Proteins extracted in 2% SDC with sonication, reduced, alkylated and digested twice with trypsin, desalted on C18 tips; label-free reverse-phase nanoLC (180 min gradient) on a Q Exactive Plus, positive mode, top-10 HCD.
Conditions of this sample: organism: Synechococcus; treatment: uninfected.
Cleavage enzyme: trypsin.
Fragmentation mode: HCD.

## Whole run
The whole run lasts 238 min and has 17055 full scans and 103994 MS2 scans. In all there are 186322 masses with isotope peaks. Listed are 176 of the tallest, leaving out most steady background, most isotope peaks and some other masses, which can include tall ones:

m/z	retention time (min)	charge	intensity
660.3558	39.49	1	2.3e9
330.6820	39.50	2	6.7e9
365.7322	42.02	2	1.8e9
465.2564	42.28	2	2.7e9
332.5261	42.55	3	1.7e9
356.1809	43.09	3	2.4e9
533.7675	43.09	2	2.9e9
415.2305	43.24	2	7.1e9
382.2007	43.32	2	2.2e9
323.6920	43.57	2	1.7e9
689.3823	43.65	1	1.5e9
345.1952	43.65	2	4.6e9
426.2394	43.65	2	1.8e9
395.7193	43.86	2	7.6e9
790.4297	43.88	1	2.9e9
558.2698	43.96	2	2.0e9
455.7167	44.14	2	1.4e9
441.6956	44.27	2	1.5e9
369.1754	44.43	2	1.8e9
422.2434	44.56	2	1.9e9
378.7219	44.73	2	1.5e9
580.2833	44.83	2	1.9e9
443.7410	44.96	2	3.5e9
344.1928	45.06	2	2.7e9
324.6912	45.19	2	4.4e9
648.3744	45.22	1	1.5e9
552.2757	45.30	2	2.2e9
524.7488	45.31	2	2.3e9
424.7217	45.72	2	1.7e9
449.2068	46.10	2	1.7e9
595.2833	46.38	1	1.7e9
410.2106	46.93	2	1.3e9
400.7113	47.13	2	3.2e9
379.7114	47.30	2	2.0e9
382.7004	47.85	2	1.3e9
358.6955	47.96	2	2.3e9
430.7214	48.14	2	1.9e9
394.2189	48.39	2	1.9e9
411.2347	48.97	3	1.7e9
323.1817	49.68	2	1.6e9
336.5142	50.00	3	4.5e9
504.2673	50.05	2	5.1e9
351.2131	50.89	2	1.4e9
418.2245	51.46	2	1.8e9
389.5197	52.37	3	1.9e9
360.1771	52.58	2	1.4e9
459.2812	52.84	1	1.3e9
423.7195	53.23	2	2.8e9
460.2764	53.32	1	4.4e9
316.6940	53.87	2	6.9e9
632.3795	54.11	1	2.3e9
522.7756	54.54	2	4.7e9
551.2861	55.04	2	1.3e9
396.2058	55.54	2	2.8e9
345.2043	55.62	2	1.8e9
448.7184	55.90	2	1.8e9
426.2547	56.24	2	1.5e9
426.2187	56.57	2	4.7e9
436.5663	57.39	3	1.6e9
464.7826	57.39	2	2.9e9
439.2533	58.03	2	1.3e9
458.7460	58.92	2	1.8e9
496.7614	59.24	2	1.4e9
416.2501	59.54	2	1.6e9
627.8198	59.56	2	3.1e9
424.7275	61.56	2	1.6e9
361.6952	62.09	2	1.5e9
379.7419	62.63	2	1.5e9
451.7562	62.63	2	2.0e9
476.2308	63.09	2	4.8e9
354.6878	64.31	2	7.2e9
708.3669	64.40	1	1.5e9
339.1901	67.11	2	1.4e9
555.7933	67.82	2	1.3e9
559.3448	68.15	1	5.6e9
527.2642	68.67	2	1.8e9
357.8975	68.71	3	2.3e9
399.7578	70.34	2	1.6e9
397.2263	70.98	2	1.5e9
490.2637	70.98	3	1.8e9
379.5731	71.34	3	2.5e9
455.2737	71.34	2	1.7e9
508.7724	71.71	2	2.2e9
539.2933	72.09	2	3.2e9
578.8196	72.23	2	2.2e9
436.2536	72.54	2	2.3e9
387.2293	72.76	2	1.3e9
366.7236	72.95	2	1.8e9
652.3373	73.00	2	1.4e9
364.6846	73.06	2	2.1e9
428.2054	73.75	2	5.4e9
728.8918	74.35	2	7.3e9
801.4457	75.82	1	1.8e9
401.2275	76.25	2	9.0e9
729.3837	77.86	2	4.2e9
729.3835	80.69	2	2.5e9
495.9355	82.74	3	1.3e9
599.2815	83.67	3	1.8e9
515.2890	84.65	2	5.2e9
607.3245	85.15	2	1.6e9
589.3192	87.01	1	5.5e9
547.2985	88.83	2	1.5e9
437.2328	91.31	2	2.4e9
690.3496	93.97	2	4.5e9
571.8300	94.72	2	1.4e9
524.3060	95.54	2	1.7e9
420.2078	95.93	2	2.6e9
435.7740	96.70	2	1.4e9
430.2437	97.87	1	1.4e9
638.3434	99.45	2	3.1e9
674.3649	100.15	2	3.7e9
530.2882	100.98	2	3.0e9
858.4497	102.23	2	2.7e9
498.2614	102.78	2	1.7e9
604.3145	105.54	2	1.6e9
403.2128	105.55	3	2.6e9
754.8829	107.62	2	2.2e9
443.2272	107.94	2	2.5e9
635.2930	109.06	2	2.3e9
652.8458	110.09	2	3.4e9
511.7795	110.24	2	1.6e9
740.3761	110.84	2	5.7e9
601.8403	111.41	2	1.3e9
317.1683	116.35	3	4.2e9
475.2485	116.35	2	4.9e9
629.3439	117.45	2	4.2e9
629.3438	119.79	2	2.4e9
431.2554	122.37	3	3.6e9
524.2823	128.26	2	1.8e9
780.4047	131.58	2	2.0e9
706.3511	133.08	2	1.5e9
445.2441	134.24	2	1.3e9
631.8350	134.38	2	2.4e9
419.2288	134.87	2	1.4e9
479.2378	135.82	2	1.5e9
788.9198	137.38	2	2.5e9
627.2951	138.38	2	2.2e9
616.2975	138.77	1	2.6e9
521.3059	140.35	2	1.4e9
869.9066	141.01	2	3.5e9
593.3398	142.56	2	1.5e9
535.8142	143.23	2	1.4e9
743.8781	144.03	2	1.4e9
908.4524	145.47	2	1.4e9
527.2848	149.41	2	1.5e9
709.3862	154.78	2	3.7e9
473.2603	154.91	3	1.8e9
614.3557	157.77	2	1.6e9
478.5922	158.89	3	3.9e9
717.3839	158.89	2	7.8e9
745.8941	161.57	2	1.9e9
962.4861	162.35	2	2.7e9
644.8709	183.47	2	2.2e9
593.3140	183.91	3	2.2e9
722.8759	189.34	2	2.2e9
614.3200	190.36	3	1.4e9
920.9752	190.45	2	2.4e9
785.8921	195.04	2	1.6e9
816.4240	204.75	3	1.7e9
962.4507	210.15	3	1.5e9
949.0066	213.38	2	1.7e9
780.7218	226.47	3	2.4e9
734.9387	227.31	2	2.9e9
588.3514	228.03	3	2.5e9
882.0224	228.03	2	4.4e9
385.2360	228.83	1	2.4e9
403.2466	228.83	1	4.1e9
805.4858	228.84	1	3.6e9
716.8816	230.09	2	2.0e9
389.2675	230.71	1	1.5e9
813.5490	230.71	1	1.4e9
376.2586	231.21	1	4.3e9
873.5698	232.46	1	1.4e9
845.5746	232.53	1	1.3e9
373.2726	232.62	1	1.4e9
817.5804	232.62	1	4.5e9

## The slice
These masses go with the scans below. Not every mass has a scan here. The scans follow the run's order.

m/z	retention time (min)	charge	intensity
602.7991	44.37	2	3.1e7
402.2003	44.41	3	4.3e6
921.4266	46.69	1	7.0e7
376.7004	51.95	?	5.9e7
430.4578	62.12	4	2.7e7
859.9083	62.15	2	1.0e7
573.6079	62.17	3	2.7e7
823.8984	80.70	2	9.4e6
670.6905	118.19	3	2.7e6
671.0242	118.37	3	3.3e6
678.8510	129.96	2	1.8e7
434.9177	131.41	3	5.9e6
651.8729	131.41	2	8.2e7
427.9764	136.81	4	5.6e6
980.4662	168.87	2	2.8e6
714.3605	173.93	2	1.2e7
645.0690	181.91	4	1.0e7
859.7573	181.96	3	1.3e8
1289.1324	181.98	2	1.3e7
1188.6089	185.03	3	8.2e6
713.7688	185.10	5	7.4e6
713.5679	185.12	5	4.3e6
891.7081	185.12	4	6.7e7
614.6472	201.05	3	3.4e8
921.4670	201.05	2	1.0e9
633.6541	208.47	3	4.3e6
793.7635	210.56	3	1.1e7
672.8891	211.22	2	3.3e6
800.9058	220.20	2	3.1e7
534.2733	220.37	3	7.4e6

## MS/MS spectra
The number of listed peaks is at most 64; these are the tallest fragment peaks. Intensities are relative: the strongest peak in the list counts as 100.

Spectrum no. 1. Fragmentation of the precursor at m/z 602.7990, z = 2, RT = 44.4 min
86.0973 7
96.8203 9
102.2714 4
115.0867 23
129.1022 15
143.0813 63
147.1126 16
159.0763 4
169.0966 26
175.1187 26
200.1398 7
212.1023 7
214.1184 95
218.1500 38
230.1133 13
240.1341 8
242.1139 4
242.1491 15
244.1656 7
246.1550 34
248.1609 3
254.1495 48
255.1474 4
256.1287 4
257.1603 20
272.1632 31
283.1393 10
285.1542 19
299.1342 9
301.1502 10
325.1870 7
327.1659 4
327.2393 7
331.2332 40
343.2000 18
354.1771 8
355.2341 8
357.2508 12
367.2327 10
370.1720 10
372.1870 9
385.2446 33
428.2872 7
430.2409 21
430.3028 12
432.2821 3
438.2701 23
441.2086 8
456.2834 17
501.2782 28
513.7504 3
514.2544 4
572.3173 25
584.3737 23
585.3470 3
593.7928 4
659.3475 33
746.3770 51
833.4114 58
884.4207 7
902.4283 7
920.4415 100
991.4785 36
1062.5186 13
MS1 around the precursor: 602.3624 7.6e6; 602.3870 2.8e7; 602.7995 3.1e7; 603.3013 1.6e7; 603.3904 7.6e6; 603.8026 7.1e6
Annotated peaks: 175.1187 y1 | 430.2409 y4 | 501.2782 y5 | 572.3173 y6 | 659.3475 y7 | 746.3770 y8 | 833.4114 y9 | 920.4415 y10 | 991.4785 y11 | 1062.5186 y12 | 143.0813 b2 | 214.1184 b3 | 285.1542 b4 | 372.1870 b5 | 255.1474 y2-17 | 902.4283 y10-18 | 354.1771 b5-18 | 441.2086 b6-18 | 115.0867 a2 | 257.1603 a4 | 593.7928 precursor-18^2 | 159.0763 internal AS | 169.0966 internal AP | 212.1023 internal AAS-18 | 230.1133 internal AAS | 256.1287 internal SAP | 301.1502 internal AAAS | 327.1659 internal ASAP
Suggested sequence: AAAASSSSAASAPR (confident, 99%)

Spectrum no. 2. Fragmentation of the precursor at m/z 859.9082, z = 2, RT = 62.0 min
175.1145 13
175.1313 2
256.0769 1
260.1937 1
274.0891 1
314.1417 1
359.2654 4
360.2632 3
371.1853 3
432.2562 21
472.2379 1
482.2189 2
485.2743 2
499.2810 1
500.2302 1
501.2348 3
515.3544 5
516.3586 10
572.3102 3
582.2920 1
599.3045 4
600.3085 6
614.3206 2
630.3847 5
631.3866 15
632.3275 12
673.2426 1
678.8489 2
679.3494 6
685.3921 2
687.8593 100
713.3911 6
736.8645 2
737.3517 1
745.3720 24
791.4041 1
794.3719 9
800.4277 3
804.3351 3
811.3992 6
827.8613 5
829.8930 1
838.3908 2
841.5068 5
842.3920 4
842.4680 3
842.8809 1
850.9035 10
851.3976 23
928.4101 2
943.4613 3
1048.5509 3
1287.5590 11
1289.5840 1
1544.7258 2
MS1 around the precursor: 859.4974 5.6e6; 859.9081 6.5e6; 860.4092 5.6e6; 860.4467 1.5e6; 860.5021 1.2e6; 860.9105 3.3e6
Annotated peaks: 432.2562 y3 | 791.4041 y6 | 687.8593 y12^2 | 745.3720 y13^2 | 928.4101 b9 | 1287.5590 b12 | 678.8489 y12-18^2 | 679.3494 y12-17^2 | 736.8645 y13-17^2 | 794.3719 y14-17^2 | 850.9035 precursor-18^2 | 851.3976 precursor-17^2
Suggested sequence: NDDPATASRPFDKER (fairly confident, 90%)

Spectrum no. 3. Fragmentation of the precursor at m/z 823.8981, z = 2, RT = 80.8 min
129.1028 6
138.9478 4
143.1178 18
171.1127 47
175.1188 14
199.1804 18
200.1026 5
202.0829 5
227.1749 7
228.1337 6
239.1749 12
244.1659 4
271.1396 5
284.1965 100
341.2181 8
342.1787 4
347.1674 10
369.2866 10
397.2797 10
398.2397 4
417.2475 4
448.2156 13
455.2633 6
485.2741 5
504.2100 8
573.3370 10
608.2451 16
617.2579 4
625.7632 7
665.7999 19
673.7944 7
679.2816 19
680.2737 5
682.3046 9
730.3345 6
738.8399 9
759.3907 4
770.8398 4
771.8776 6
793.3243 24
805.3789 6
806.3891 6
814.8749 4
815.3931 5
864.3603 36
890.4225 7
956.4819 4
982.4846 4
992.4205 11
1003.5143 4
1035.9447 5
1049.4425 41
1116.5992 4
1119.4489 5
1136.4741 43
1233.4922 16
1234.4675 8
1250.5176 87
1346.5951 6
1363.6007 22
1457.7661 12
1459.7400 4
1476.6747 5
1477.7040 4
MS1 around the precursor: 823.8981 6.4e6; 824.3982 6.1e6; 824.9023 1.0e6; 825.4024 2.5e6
Annotated peaks: 175.1188 y1 | 347.1674 y3 | 448.2156 y4 | 608.2451 y5 | 679.2816 y6 | 793.3243 y7 | 864.3603 y8 | 992.4205 y9 | 1049.4425 y10 | 1136.4741 y11 | 1250.5176 y12 | 625.7632 y12^2 | 1363.6007 y13 | 682.3046 y13^2 | 1476.6747 y14 | 738.8399 y14^2 | 171.1127 b2 | 284.1965 b3 | 397.2797 b4 | 1119.4489 y11-17 | 1233.4922 y12-17 | 673.7944 y13-17^2 | 730.3345 y14-17^2 | 143.1178 a2 | 369.2866 a4 | 815.3931 precursor-17^2 | 199.1804 internal LI-28 | 200.1026 internal QA | 202.0829 internal NS | 227.1749 internal LI | 228.1337 internal IN | 341.2181 internal LIN
Suggested sequence: AVLINSGQANAC(cam)TGDR (confident, 99%)

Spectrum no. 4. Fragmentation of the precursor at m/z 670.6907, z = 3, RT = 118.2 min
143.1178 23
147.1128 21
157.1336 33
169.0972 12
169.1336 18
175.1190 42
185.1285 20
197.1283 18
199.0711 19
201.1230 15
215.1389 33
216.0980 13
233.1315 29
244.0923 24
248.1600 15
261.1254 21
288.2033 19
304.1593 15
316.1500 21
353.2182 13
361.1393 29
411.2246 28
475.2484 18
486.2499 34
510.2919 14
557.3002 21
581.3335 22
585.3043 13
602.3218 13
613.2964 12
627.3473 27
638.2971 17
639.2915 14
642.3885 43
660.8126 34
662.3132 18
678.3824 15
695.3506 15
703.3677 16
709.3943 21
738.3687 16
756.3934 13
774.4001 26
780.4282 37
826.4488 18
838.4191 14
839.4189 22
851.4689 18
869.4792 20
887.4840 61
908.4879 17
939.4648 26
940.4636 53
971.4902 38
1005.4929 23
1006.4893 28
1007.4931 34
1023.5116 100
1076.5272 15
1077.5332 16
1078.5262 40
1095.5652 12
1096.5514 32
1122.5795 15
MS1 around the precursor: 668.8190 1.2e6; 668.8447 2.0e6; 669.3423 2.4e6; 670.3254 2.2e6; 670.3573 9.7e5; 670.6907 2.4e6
Annotated peaks: 147.1128 y1 | 248.1600 y2 | 411.2246 y3 | 510.2919 y4 | 581.3335 y5 | 709.3943 y6 | 780.4282 y7 | 851.4689 y8 | 908.4879 y9 | 1023.5116 y10 | 1122.5795 y11 | 185.1285 b2 | 774.4001 b8 | 887.4840 b9 | 1005.4929 y10-18 | 1006.4893 y10-17 | 756.3934 b8-18 | 869.4792 b9-18 | 157.1336 a2 | 244.0923 internal N(deam)GA | 316.1500 internal DSL | 1007.4931 y10-17 isotope
Suggested sequence: ALTSKADSLVN(deam)GAAQAVYTK isolated at M+1 (fairly confident, 90%)

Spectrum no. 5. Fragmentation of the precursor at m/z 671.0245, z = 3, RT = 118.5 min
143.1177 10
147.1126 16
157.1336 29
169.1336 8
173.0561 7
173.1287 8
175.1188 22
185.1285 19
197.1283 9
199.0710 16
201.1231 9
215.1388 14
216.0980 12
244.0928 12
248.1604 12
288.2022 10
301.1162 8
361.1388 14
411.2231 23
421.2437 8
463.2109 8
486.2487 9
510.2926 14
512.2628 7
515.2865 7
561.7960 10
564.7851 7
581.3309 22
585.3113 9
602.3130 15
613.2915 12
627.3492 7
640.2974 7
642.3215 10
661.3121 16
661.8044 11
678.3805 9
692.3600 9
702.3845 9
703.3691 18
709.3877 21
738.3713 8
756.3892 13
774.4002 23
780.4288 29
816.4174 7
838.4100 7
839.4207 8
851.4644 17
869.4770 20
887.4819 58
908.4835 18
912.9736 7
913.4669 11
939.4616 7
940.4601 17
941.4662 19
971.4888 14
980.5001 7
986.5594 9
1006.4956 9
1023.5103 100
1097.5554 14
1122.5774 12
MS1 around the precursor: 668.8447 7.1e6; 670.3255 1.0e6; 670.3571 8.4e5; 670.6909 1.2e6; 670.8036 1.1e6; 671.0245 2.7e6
Annotated peaks: 147.1126 y1 | 248.1604 y2 | 411.2231 y3 | 510.2926 y4 | 581.3309 y5 | 709.3877 y6 | 780.4288 y7 | 851.4644 y8 | 908.4835 y9 | 1023.5103 y10 | 512.2628 y10^2 | 1122.5774 y11 | 561.7960 y11^2 | 912.9736 y18^2 | 185.1285 b2 | 774.4002 b8 | 887.4819 b9 | 986.5594 b10 | 692.3600 y6-17 | 1006.4956 y10-17 | 756.3892 b8-18 | 869.4770 b9-18 | 642.3215 b14-17^2 | 157.1336 a2 | 173.0561 internal N(deam)G | 173.1287 internal SL-28 | 197.1283 internal LT-18 | 201.1231 internal SL | 215.1388 internal LT | 244.0928 internal N(deam)GA
Suggested sequence: ALTSKADSLVN(deam)GAAQAVYTK isolated at M+2 (fairly confident, 90%)

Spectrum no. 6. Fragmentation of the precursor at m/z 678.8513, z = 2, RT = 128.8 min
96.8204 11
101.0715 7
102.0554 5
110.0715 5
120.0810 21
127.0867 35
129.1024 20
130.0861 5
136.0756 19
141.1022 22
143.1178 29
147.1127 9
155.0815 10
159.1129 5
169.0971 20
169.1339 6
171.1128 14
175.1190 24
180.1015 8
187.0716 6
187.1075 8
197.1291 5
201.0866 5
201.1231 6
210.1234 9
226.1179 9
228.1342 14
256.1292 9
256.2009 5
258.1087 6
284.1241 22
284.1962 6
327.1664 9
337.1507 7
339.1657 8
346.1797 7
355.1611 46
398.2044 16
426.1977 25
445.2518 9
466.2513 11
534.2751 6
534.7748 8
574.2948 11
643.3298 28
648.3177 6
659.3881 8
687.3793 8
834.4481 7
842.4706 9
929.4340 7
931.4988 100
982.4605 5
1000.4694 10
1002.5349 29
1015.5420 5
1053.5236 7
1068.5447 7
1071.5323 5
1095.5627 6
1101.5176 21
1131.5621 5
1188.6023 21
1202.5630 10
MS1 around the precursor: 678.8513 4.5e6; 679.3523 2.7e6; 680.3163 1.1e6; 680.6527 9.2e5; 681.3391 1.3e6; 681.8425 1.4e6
Annotated peaks: 175.1190 y1 | 346.1797 y3 | 445.2518 y4 | 574.2948 y5 | 687.3793 y6 | 834.4481 y7 | 931.4988 y8 | 466.2513 y8^2 | 1002.5349 y9 | 1188.6023 y11 | 643.3298 y12^2 | 169.0971 b2 | 226.1179 b3 | 355.1611 b4 | 426.1977 b5 | 1068.5447 b11 | 337.1507 b4-18 | 141.1022 a2 | 327.1664 a4 | 398.2044 a5 | 127.0867 internal PG-28 | 155.0815 internal PG | 187.0716 internal GE | 201.0866 internal EA | 258.1087 internal GEA | 284.1241 internal PGE | 102.0554 immonium E | 120.0810 immonium F
Suggested sequence: APGEAPFIEVGNR (confident, 99%)

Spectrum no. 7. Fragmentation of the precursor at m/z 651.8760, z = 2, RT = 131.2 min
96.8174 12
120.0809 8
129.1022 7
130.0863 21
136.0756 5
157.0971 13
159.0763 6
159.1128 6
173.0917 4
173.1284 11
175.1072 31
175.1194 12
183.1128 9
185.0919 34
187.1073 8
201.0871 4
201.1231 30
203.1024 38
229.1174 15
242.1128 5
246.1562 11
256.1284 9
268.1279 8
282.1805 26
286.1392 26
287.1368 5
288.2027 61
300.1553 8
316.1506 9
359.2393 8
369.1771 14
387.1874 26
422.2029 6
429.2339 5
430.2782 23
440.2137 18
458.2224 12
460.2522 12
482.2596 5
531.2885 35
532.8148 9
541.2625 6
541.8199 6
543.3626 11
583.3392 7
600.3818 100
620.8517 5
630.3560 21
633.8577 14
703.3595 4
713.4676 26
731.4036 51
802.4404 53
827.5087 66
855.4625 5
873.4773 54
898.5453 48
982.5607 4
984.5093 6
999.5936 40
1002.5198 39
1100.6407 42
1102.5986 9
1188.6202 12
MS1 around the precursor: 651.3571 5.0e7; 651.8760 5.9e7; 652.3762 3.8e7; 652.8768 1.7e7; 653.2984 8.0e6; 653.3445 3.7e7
Annotated peaks: 175.1194 y1 | 246.1562 y2 | 359.2393 y3 | 430.2782 y4 | 543.3626 y5 | 600.3818 y6 | 713.4676 y7 | 827.5087 y8 | 898.5453 y9 | 999.5936 y10 | 1100.6407 y11 | 203.1024 b2 | 703.3595 b7 | 982.5607 y10-17 | 541.8199 y11-18^2 | 185.0919 b2-18 | 286.1392 b3-18 | 387.1874 b4-18 | 458.2224 b5-18 | 855.4625 b9-18 | 175.1072 a2 | 173.0917 internal TA | 287.1368 internal TAN
Suggested sequence: TTTTANLGIALAR (fairly confident, 90%)
Further peaks fit a co-eluting peptide: ISVEAATVAGDIR (2+), giving 201.1231 b2 | 288.2027 y2 | 429.2339 b4 | 460.2522 y4 | 531.2885 y5 | 630.3560 y6 | 731.4036 y7 | 802.4404 y8 | 873.4773 y9 | 1002.5198 y10 | 1188.6202 y12

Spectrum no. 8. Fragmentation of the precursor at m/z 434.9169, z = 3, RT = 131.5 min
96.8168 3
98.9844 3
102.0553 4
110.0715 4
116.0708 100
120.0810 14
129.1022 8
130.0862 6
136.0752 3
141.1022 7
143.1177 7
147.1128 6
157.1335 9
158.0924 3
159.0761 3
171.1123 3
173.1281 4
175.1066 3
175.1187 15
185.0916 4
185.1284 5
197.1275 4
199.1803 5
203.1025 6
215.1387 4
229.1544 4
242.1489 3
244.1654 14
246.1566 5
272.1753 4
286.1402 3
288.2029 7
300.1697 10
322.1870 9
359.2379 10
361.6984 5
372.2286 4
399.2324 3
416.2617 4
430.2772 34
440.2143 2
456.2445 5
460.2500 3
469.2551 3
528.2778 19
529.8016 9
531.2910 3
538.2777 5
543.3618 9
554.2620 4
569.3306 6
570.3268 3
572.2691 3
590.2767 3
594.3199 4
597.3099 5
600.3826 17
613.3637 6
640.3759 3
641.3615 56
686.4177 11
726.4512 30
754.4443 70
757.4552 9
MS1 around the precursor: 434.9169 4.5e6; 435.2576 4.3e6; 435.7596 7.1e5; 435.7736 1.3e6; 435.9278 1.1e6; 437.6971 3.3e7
The same neutral mass as scan 7, at another charge and at about the same time. The peaks in common include scan 7's b2, y1, y2, y3, y4, y5 and y6.
Annotated peaks: 175.1187 y1 | 246.1566 y2 | 359.2379 y3 | 430.2772 y4 | 543.3618 y5 | 600.3826 y6 | 203.1025 b2 | 590.2767 b6 | 158.0924 y1-17 | 185.0916 b2-18 | 286.1402 b3-18 | 572.2691 b6-18 | 175.1066 a2
Suggested sequence: TTTTANLGIALAR (confident, 99%)

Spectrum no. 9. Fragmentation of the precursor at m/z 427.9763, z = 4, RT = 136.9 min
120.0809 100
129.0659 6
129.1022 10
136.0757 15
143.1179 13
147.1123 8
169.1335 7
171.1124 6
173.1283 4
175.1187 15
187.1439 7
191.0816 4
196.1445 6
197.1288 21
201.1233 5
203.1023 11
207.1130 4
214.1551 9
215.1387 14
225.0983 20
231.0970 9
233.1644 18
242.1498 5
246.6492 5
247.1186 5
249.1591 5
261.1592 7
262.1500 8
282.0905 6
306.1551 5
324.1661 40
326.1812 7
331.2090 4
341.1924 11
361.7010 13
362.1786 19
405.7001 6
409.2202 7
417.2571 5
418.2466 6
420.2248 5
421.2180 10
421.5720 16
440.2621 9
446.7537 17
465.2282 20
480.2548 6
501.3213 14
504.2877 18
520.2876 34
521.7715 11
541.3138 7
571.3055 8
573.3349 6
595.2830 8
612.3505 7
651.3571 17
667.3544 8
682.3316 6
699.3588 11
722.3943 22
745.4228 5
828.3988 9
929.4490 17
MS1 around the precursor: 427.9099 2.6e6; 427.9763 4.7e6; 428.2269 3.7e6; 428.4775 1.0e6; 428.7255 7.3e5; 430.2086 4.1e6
Annotated peaks: 147.1123 y1 | 341.1924 y3 | 440.2621 y4 | 571.3055 y5 | 699.3588 y6 | 828.3988 y7 | 929.4490 y8 | 465.2282 y8^2 | 521.7715 y9^2 | 225.0983 b2 | 324.1661 b3 | 421.2180 b4 | 520.2876 b5 | 667.3544 b6 | 129.1022 y1-18 | 682.3316 y6-17 | 405.7001 y7-18^2 | 306.1551 b3-18 | 169.1335 internal VP-28 | 187.1439 internal IT-28 | 197.1288 internal VP | 203.1023 internal TE-28 | 215.1387 internal IT | 231.0970 internal TE | 233.1644 internal FI-28 | 261.1592 internal FI | 120.0809 immonium F
Suggested sequence: SHVPVFITEQMVGHK (confident, 99%)

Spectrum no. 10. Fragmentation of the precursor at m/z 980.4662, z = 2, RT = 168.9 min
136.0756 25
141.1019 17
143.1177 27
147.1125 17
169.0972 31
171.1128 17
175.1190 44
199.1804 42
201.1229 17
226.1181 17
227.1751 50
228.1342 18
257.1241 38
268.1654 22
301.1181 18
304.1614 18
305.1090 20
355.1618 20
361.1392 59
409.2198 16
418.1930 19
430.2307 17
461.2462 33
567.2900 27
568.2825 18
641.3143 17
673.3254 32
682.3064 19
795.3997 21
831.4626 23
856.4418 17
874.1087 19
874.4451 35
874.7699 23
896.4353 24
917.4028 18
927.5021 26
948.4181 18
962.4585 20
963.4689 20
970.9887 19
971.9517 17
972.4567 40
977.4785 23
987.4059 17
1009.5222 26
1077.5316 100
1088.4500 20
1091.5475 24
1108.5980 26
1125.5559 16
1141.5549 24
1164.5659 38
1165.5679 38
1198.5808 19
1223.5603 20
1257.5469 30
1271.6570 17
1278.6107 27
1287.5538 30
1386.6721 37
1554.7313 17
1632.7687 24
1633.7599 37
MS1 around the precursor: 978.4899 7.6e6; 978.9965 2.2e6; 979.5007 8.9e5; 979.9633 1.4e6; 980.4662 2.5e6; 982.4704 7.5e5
Annotated peaks: 305.1090 y3 | 418.1930 y4 | 257.1241 b3 | 856.4418 b8 | 1198.5808 b12
Suggested sequence: GQALVQQMAAAEQQSIGDN isolated at M+1 (tentative, 50%)

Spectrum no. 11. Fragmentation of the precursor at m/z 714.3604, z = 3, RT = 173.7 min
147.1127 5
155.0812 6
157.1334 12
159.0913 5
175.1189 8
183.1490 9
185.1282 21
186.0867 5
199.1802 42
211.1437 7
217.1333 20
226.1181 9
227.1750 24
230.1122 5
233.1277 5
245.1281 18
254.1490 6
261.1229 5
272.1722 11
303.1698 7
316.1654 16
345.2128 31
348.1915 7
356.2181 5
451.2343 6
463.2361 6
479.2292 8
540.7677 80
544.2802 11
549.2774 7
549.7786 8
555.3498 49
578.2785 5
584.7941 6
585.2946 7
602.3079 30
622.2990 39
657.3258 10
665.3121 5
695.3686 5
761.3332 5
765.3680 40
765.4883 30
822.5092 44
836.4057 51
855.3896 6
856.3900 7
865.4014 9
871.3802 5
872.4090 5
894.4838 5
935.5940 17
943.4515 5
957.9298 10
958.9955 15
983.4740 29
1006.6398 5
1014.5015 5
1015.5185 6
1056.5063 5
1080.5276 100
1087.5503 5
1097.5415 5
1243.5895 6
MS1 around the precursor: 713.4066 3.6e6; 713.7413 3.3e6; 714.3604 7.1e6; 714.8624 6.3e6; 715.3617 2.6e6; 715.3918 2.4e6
Annotated peaks: 175.1189 y1 | 657.3258 y11^2 | 865.4014 y15^2 | 186.0867 b2 | 1097.5415 b11
Suggested sequence: GQLLAVMDPGDIEDRVQER (doubtful, 30%)

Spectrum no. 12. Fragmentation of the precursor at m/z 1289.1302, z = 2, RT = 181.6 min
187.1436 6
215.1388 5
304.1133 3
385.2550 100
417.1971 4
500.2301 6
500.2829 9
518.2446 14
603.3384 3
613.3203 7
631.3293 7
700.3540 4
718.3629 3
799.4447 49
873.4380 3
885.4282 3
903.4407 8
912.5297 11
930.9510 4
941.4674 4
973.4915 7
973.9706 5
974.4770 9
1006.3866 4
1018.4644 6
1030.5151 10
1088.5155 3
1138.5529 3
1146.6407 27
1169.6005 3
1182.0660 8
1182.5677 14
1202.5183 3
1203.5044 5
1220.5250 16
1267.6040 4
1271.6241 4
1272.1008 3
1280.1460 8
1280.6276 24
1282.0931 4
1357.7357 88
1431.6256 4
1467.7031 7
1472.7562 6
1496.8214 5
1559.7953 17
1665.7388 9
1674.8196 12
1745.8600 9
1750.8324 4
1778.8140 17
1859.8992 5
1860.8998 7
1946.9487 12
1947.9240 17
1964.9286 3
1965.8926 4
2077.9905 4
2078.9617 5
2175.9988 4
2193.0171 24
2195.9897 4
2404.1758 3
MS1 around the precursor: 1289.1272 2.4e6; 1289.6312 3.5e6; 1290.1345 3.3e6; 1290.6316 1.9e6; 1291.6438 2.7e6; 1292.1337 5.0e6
Annotated peaks: 385.2550 y3 | 500.2829 y4 | 799.4447 y6 | 912.5297 y7 | 1146.6407 y9 | 1357.7357 y11 | 1472.7562 y12 | 1559.7953 y13 | 1674.8196 y14 | 1745.8600 y15 | 873.4380 y15^2 | 1859.8992 y16 | 1946.9487 y17 | 973.9706 y17^2 | 1030.5151 y18^2 | 1138.5529 y20^2 | 1182.0660 y21^2 | 215.1388 b2 | 518.2446 b5 | 631.3293 b6 | 718.3629 b7 | 903.4407 b9 | 1018.4644 b10 | 1220.5250 b12 | 1431.6256 b14 | 1665.7388 b16 | 1778.8140 b17 | 2077.9905 b19 | 2193.0171 b20 | 500.2301 b5-18 | 613.3203 b6-18 | 700.3540 b7-18 | 885.4282 b9-18 | 1202.5183 b12-18 | 1203.5044 b12-17 | 2175.9988 b20-17 | 187.1436 a2 | 603.3384 a6 | 1750.8324 a17 | 1280.6276 precursor-17^2 | 304.1133 internal STD | 417.1971 internal ISTD | 974.4770 y17^2 isotope | 1182.5677 y21^2 isotope | 1860.8998 y16 isotope
Suggested sequence: TISTDISNADSDPNPHIWLDPIR (confident, 99%)

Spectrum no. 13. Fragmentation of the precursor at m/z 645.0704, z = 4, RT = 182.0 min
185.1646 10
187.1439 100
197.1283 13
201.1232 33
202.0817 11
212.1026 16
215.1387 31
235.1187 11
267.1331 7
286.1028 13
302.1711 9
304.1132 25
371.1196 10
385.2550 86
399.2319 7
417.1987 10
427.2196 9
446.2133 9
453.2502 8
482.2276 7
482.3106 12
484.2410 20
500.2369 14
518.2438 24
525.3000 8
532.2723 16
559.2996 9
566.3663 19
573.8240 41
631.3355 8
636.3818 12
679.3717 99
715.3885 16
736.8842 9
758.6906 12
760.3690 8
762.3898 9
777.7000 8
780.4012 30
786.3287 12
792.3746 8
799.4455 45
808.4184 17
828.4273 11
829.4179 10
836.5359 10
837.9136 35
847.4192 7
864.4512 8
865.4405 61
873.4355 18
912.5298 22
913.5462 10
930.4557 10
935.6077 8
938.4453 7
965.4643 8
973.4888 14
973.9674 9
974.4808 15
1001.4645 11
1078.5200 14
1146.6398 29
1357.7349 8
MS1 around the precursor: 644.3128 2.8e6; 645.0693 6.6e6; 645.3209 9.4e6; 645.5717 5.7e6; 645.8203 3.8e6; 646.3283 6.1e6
The same neutral mass as scan 12, at another charge and at about the same time. Shared peaks include that scan's b6, y3, y6, y7, y9, y11, y15^2 and y17^2.
Annotated peaks: 385.2550 y3 | 799.4455 y6 | 912.5298 y7 | 525.3000 y8^2 | 1146.6398 y9 | 573.8240 y9^2 | 1357.7349 y11 | 679.3717 y11^2 | 453.2502 y11^3 | 736.8842 y12^2 | 780.4012 y13^2 | 837.9136 y14^2 | 873.4355 y15^2 | 930.4557 y16^2 | 973.9674 y17^2 | 215.1387 b2 | 302.1711 b3 | 518.2438 b5 | 631.3355 b6 | 965.4643 y17-17^2 | 197.1283 b2-18 | 500.2369 b5-18 | 187.1439 a2 | 201.1232 internal IS | 202.0817 internal SN | 212.1026 internal PN | 235.1187 internal PH | 286.1028 internal STD-18 | 304.1132 internal STD | 417.1987 internal ISTD | 446.2133 internal PNPH | 559.2996 internal PNPHI | 762.3898 internal PHIWLD
Suggested sequence: TISTDISNADSDPNPHIWLDPIR (confident, 99%)

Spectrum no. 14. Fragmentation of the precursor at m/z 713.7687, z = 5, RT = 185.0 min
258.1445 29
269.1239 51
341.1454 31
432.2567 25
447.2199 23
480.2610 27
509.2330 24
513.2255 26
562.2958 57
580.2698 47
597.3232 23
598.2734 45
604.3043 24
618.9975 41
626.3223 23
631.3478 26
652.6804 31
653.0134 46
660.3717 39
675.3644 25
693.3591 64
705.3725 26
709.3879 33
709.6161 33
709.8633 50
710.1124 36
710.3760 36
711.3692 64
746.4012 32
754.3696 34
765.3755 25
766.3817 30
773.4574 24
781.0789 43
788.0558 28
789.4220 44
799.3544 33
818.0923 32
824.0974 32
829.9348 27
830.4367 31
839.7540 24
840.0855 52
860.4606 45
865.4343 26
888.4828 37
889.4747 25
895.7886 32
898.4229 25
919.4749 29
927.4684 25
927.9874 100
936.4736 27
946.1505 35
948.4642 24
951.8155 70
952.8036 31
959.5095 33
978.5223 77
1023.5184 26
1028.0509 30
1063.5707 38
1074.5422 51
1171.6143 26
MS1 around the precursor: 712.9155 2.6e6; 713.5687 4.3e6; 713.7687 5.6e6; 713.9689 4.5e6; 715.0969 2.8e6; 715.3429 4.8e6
Annotated peaks: 660.3717 y5 | 773.4574 y6 | 888.4828 y7 | 959.5095 y8 | 480.2610 y8^2 | 1074.5422 y9 | 829.9348 y14^2 | 927.9874 y16^2 | 618.9975 y16^3 | 978.5223 y17^2 | 652.6804 y17^3 | 1028.0509 y18^2 | 1063.5707 y19^2 | 709.3879 y19^3 | 781.0789 y21^3 | 895.7886 y24^3 | 919.4749 y25^3 | 951.8155 y26^3 | 341.1454 b4 | 598.2734 b7 | 711.3692 b8 | 509.2330 b6-18 | 580.2698 b7-18 | 693.3591 b8-18 | 948.4642 b11-18 | 258.1445 internal SVA | 597.3232 internal PESVAL | 653.0134 y17^3 isotope | 830.4367 y14^2 isotope
Suggested sequence: GGPESVALPASEQSQAVTPVKVEEVDADLEDLKR isolated at M+1 (fairly confident, 90%)

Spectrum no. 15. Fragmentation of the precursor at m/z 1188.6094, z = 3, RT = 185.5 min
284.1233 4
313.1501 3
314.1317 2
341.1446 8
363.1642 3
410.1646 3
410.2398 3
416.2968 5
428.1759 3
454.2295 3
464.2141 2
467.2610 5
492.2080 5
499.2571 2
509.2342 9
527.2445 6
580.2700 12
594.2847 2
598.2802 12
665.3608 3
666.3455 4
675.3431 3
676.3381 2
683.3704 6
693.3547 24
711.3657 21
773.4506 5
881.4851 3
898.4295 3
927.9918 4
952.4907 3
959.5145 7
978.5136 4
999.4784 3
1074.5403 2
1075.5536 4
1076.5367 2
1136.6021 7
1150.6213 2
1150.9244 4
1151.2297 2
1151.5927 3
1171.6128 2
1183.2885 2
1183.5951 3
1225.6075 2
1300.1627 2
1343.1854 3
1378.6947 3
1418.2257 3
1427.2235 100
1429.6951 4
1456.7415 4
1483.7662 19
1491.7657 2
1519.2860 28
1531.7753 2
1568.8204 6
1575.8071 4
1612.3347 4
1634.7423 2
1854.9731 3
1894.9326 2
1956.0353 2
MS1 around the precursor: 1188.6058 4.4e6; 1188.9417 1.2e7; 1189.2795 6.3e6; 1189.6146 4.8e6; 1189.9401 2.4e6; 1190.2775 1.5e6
Annotated peaks: 416.2968 y3 | 773.4506 y6 | 959.5145 y8 | 1074.5403 y9 | 1854.9731 y16 | 927.9918 y16^2 | 1956.0353 y17 | 978.5136 y17^2 | 1343.1854 y24^2 | 1378.6947 y25^2 | 1427.2235 y26^2 | 1483.7662 y27^2 | 1519.2860 y28^2 | 1568.8204 y29^2 | 1612.3347 y30^2 | 341.1446 b4 | 428.1759 b5 | 527.2445 b6 | 598.2802 b7 | 711.3657 b8 | 1418.2257 y26-18^2 | 410.1646 b5-18 | 509.2342 b6-18 | 580.2700 b7-18 | 693.3547 b8-18 | 313.1501 a4 | 683.3704 a8 | 284.1233 internal GPE | 314.1317 internal PES
Suggested sequence: GGPESVALPASEQSQAVTPVKVEEVDADLEDLKR (fairly confident, 90%)

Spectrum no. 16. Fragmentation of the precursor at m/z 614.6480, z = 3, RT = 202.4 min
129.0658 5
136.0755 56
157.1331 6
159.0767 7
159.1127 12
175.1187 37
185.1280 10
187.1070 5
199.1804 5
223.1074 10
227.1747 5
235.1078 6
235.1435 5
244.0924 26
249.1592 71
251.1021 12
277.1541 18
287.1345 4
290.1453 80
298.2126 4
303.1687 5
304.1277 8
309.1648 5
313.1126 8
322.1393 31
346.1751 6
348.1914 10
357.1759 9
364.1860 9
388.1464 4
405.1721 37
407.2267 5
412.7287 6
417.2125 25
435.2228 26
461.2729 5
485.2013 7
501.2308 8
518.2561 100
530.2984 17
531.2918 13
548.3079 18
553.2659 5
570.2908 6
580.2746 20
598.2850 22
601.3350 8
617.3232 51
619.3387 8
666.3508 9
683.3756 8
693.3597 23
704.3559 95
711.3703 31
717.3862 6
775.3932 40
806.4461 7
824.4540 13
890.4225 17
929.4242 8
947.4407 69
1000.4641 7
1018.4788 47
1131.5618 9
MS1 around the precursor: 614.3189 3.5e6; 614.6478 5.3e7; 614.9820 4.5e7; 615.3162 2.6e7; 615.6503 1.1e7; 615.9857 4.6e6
Annotated peaks: 175.1187 y1 | 290.1453 y2 | 405.1721 y3 | 518.2561 y4 | 617.3232 y5 | 309.1648 y5^2 | 704.3559 y6 | 775.3932 y7 | 890.4225 y8 | 947.4407 y9 | 1018.4788 y10 | 1131.5618 y11 | 277.1541 b2 | 364.1860 b3 | 598.2850 b5 | 711.3703 b6 | 824.4540 b7 | 388.1464 y3-17 | 501.2308 y4-17 | 929.4242 y9-18 | 1000.4641 y10-18 | 346.1751 b3-18 | 580.2746 b5-18 | 693.3597 b6-18 | 806.4461 b7-18 | 249.1592 a2 | 570.2908 a5 | 683.3756 a6 | 129.0658 internal AG | 157.1331 internal AL-28 | 159.0767 internal AS | 159.1127 internal SV-28 | 185.1280 internal AL | 187.1070 internal SV | 199.1804 internal LL-28 | 223.1074 internal SY-28 | 227.1747 internal LL | 235.1078 internal YA | 244.0924 internal AGD | 251.1021 internal SY | 298.2126 internal ALL | 304.1277 internal SYA-18 | 322.1393 internal SYA | 348.1914 internal YAL | 357.1759 internal LAGD | 435.2228 internal ISYA | 461.2729 internal YALL | 136.0755 immonium Y
Suggested sequence: YISYALLAGDASVLDDR (fairly confident, 95%)

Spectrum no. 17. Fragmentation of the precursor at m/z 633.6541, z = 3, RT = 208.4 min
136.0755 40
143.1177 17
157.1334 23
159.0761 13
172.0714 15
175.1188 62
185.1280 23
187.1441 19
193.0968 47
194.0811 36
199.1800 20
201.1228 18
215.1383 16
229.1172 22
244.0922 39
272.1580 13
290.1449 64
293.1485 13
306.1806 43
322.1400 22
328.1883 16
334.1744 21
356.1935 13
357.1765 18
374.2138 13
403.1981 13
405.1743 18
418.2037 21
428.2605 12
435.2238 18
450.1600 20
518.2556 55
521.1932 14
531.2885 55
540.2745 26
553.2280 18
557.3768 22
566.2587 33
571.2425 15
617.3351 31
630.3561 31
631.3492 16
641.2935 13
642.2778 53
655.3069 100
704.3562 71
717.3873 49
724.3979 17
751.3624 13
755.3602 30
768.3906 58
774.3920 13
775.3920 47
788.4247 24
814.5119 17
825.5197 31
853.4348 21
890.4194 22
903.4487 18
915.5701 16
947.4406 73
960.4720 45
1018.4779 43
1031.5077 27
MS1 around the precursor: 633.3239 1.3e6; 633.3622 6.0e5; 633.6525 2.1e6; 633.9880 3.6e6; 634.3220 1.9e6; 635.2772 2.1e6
Relative to scan 16, the neutral mass is about 57.02 Da heavier. The peaks in common include that scan's y2, y3, y4, y6, y7, y8, y9 and y10. Moved by the same mass: that scan's b2 to 334.1744, b5 to 655.3069, b6 to 768.3906.
Annotated peaks: 175.1188 y1 | 290.1449 y2 | 405.1743 y3 | 518.2556 y4 | 704.3562 y6 | 775.3920 y7 | 890.4194 y8 | 947.4406 y9 | 1018.4779 y10 | 334.1744 b2 | 655.3069 b5 | 768.3906 b6 | 774.3920 y15-18^2 | 403.1981 b3-18 | 566.2587 b4-18 | 193.0968 a1 | 306.1806 a2 | 157.1334 internal AL-28 | 159.0761 internal AS | 185.1280 internal AL | 201.1228 internal IS | 229.1172 internal LD | 244.0922 internal AGD | 322.1400 internal SYA | 328.1883 internal VLD | 357.1765 internal LAGD | 435.2238 internal ISYA | 136.0755 immonium Y
Suggested sequence: (cam)-YISYALLAGDASVLDDR (leaning, 70%)

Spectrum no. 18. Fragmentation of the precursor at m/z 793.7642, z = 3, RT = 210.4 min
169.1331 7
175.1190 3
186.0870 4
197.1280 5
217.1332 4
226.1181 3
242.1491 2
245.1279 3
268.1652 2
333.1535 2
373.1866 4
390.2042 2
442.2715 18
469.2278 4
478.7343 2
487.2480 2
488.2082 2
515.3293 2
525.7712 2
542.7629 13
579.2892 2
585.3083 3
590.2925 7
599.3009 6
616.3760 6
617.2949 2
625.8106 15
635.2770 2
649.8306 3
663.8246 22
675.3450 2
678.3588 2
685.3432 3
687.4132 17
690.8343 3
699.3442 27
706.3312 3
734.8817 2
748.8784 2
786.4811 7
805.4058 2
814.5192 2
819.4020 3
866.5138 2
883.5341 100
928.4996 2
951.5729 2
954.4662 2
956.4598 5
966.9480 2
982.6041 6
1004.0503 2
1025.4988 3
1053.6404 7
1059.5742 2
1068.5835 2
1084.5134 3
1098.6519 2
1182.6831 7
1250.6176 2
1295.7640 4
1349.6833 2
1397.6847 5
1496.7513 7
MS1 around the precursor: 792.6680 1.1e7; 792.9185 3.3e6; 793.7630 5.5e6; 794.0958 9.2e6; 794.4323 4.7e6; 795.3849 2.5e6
Annotated peaks: 175.1190 y1 | 515.3293 y4 | 616.3760 y5 | 687.4132 y6 | 786.4811 y7 | 883.5341 y8 | 442.2715 y8^2 | 982.6041 y9 | 1053.6404 y10 | 1182.6831 y11 | 1295.7640 y12 | 1004.0503 y18^2 | 245.1279 b2 | 373.1866 b3 | 635.2770 b5 | 819.4020 b7 | 956.4598 b8 | 478.7343 b8^2 | 1084.5134 b9 | 542.7629 b9^2 | 599.3009 b10^2 | 663.8246 b11^2 | 1397.6847 b12 | 699.3442 b12^2 | 1496.7513 b13 | 748.8784 b13^2 | 866.5138 y8-17 | 1059.5742 y19-17^2 | 690.8343 b12-17^2 | 217.1332 a2 | 169.1331 internal VP-28 | 197.1280 internal VP | 226.1181 internal PQ | 242.1491 internal QL | 268.1652 internal AVP
Suggested sequence: FPQFDAIHQLEAVPVATVQLR (confident, 99%)

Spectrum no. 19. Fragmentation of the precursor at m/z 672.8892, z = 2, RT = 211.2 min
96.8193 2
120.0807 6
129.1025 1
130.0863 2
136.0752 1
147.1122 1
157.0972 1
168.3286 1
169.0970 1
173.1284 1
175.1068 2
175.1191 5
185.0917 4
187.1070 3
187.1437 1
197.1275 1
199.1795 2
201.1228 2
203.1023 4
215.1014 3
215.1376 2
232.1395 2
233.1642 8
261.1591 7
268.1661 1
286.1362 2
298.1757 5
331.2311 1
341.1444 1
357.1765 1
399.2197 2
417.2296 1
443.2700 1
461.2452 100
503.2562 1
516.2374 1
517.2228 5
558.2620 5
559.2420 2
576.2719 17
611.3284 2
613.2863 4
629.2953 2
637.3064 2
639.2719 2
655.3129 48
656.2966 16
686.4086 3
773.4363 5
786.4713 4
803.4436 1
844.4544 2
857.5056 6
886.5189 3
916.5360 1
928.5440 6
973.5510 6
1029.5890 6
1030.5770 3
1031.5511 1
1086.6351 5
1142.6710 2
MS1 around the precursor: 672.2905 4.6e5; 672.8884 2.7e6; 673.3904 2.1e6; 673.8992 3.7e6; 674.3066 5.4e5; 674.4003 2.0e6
Annotated peaks: 147.1122 y1 | 331.2311 y3 | 786.4713 y7 | 857.5056 y8 | 928.5440 y9 | 1029.5890 y10 | 1142.6710 y11 | 203.1023 b2 | 417.2296 b4 | 129.1025 y1-18 | 130.0863 y1-17 | 201.1228 y2-17 | 185.0917 b2-18 | 298.1757 b3-18 | 399.2197 b4-18 | 175.1068 a2
Suggested sequence: TTLTAAIT(fo)NVLAK (doubtful, 35%)

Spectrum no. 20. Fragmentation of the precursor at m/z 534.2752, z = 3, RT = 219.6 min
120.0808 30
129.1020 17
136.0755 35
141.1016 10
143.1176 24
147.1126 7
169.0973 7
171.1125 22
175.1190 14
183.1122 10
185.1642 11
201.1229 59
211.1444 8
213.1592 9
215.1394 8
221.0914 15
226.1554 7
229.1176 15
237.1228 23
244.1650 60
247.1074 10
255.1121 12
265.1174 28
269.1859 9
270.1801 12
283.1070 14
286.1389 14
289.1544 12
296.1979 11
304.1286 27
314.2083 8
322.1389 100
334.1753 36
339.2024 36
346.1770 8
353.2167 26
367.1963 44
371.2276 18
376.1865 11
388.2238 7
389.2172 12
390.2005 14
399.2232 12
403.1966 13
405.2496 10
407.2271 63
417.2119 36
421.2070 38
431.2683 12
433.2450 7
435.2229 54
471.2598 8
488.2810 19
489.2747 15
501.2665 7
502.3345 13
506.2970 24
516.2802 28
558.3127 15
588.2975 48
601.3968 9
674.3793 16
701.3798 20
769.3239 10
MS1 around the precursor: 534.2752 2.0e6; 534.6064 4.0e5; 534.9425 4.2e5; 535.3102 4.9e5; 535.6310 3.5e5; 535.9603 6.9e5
Annotated peaks: 147.1126 y1 | 244.1650 y2 | 501.2665 y5 | 588.2975 y6 | 701.3798 y7 | 229.1176 b2 | 129.1020 y1-18 | 226.1554 y2-18 | 286.1389 y6-17^2 | 399.2232 y8-17^2 | 201.1229 a2
Suggested sequence: DLTAAADELLSAADPK (fairly confident, 90%)

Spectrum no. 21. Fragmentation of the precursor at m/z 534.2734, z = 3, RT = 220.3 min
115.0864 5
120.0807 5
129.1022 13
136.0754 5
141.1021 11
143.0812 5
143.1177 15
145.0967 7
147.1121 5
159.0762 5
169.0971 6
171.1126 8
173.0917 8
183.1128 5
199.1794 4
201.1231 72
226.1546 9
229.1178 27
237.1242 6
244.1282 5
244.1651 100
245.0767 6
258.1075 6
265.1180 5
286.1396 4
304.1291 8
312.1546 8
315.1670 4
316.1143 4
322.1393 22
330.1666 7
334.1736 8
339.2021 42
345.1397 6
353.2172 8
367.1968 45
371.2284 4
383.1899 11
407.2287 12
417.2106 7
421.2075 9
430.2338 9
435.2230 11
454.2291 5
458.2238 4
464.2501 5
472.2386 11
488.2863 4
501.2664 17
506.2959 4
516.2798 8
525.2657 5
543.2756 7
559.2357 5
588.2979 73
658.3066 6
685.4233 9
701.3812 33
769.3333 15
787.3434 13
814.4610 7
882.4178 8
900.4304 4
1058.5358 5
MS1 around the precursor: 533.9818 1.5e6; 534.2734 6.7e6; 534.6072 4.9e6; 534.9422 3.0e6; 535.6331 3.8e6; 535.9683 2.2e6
The same precursor as scan 20. Recurring here: scan 20's b2, y1, y2, y5, y6 and y7.
Annotated peaks: 147.1121 y1 | 244.1651 y2 | 501.2664 y5 | 588.2979 y6 | 701.3812 y7 | 814.4610 y8 | 1058.5358 y10 | 229.1178 b2 | 330.1666 b3 | 472.2386 b5 | 543.2756 b6 | 658.3066 b7 | 787.3434 b8 | 900.4304 b9 | 129.1022 y1-18 | 226.1546 y2-18 | 286.1396 y6-17^2 | 312.1546 b3-18 | 383.1899 b4-18 | 454.2291 b5-18 | 525.2657 b6-18 | 769.3333 b8-18 | 882.4178 b9-18 | 201.1231 a2 | 115.0864 internal AA-28 | 143.0812 internal AA | 145.0967 internal TA-28 | 159.0762 internal SA | 173.0917 internal TA | 244.1282 internal TAA | 245.0767 internal DE | 258.1075 internal AAD | 315.1670 internal TAAA | 316.1143 internal ADE | 345.1397 internal SAAD
Suggested sequence: DLTAAADELLSAADPK (confident, 99%)

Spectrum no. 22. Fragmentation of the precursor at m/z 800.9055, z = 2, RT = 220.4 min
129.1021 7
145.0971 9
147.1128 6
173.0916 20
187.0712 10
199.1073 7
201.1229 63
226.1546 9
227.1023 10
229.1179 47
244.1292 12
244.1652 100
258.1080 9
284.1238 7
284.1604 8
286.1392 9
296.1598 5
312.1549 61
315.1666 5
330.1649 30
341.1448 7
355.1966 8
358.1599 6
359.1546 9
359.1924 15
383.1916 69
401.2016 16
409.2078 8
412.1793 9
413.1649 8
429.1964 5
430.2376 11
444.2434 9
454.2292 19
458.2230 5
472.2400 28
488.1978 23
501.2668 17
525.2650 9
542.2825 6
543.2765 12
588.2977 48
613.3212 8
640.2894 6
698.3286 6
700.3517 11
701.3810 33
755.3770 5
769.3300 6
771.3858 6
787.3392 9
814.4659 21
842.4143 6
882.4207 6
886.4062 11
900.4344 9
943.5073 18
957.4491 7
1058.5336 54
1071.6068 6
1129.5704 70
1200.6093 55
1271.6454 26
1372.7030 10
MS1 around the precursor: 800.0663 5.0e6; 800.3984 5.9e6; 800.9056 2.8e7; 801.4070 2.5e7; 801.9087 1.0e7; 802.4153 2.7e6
The same neutral mass as scan 21, at another charge and at about the same time. Shared peaks include scan 21's b9, y1, y2, y5, y6, y7, y8 and y10.
Annotated peaks: 147.1128 y1 | 244.1652 y2 | 359.1924 y3 | 501.2668 y5 | 588.2977 y6 | 701.3810 y7 | 814.4659 y8 | 943.5073 y9 | 1058.5336 y10 | 1129.5704 y11 | 1200.6093 y12 | 1271.6454 y13 | 1372.7030 y14 | 229.1179 b2 | 330.1649 b3 | 401.2016 b4 | 472.2400 b5 | 543.2765 b6 | 787.3392 b8 | 900.4344 b9 | 129.1021 y1-18 | 226.1546 y2-18 | 312.1549 b3-18 | 383.1916 b4-18 | 454.2292 b5-18 | 525.2650 b6-18 | 640.2894 b7-18 | 769.3300 b8-18 | 882.4207 b9-18 | 201.1229 a2 | 444.2434 a5 | 145.0971 internal TA-28 | 173.0916 internal TA | 187.0712 internal AD | 244.1292 internal TAA | 258.1080 internal AAD | 284.1238 internal ADP | 315.1666 internal TAAA | 358.1599 internal DEL | 429.1964 internal ADEL
Suggested sequence: DLTAAADELLSAADPK (confident, 99%)

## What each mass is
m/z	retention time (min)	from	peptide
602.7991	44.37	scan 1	AAAASSSSAASAPR
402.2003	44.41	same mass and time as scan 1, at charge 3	AAAASSSSAASAPR
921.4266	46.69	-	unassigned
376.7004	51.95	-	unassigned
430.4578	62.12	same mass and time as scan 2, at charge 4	NDDPATASRPFDKER
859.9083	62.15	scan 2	NDDPATASRPFDKER
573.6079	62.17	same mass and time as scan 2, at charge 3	NDDPATASRPFDKER
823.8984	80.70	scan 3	AVLINSGQANAC(cam)TGDR
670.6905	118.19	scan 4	ALTSKADSLVN(deam)GAAQAVYTK isolated at M+1
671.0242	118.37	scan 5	ALTSKADSLVN(deam)GAAQAVYTK isolated at M+2
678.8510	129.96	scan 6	APGEAPFIEVGNR
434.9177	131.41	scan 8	TTTTANLGIALAR
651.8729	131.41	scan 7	TTTTANLGIALAR
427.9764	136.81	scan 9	SHVPVFITEQMVGHK
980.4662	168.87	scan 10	GQALVQQMAAAEQQSIGDN isolated at M+1 (uncertain)
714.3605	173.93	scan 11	GQLLAVMDPGDIEDRVQER (only a guess)
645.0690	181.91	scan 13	TISTDISNADSDPNPHIWLDPIR
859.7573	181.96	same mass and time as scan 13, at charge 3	TISTDISNADSDPNPHIWLDPIR
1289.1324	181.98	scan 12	TISTDISNADSDPNPHIWLDPIR
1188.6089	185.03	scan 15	GGPESVALPASEQSQAVTPVKVEEVDADLEDLKR
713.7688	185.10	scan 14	GGPESVALPASEQSQAVTPVKVEEVDADLEDLKR isolated at M+1
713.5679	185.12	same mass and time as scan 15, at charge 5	GGPESVALPASEQSQAVTPVKVEEVDADLEDLKR
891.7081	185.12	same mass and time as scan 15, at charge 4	GGPESVALPASEQSQAVTPVKVEEVDADLEDLKR
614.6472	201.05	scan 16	YISYALLAGDASVLDDR
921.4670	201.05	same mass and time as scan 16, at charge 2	YISYALLAGDASVLDDR
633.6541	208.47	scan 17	(cam)-YISYALLAGDASVLDDR (uncertain)
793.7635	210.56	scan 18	FPQFDAIHQLEAVPVATVQLR
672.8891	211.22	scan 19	TTLTAAIT(fo)NVLAK (only a guess)
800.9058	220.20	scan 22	DLTAAADELLSAADPK
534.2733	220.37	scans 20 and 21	DLTAAADELLSAADPK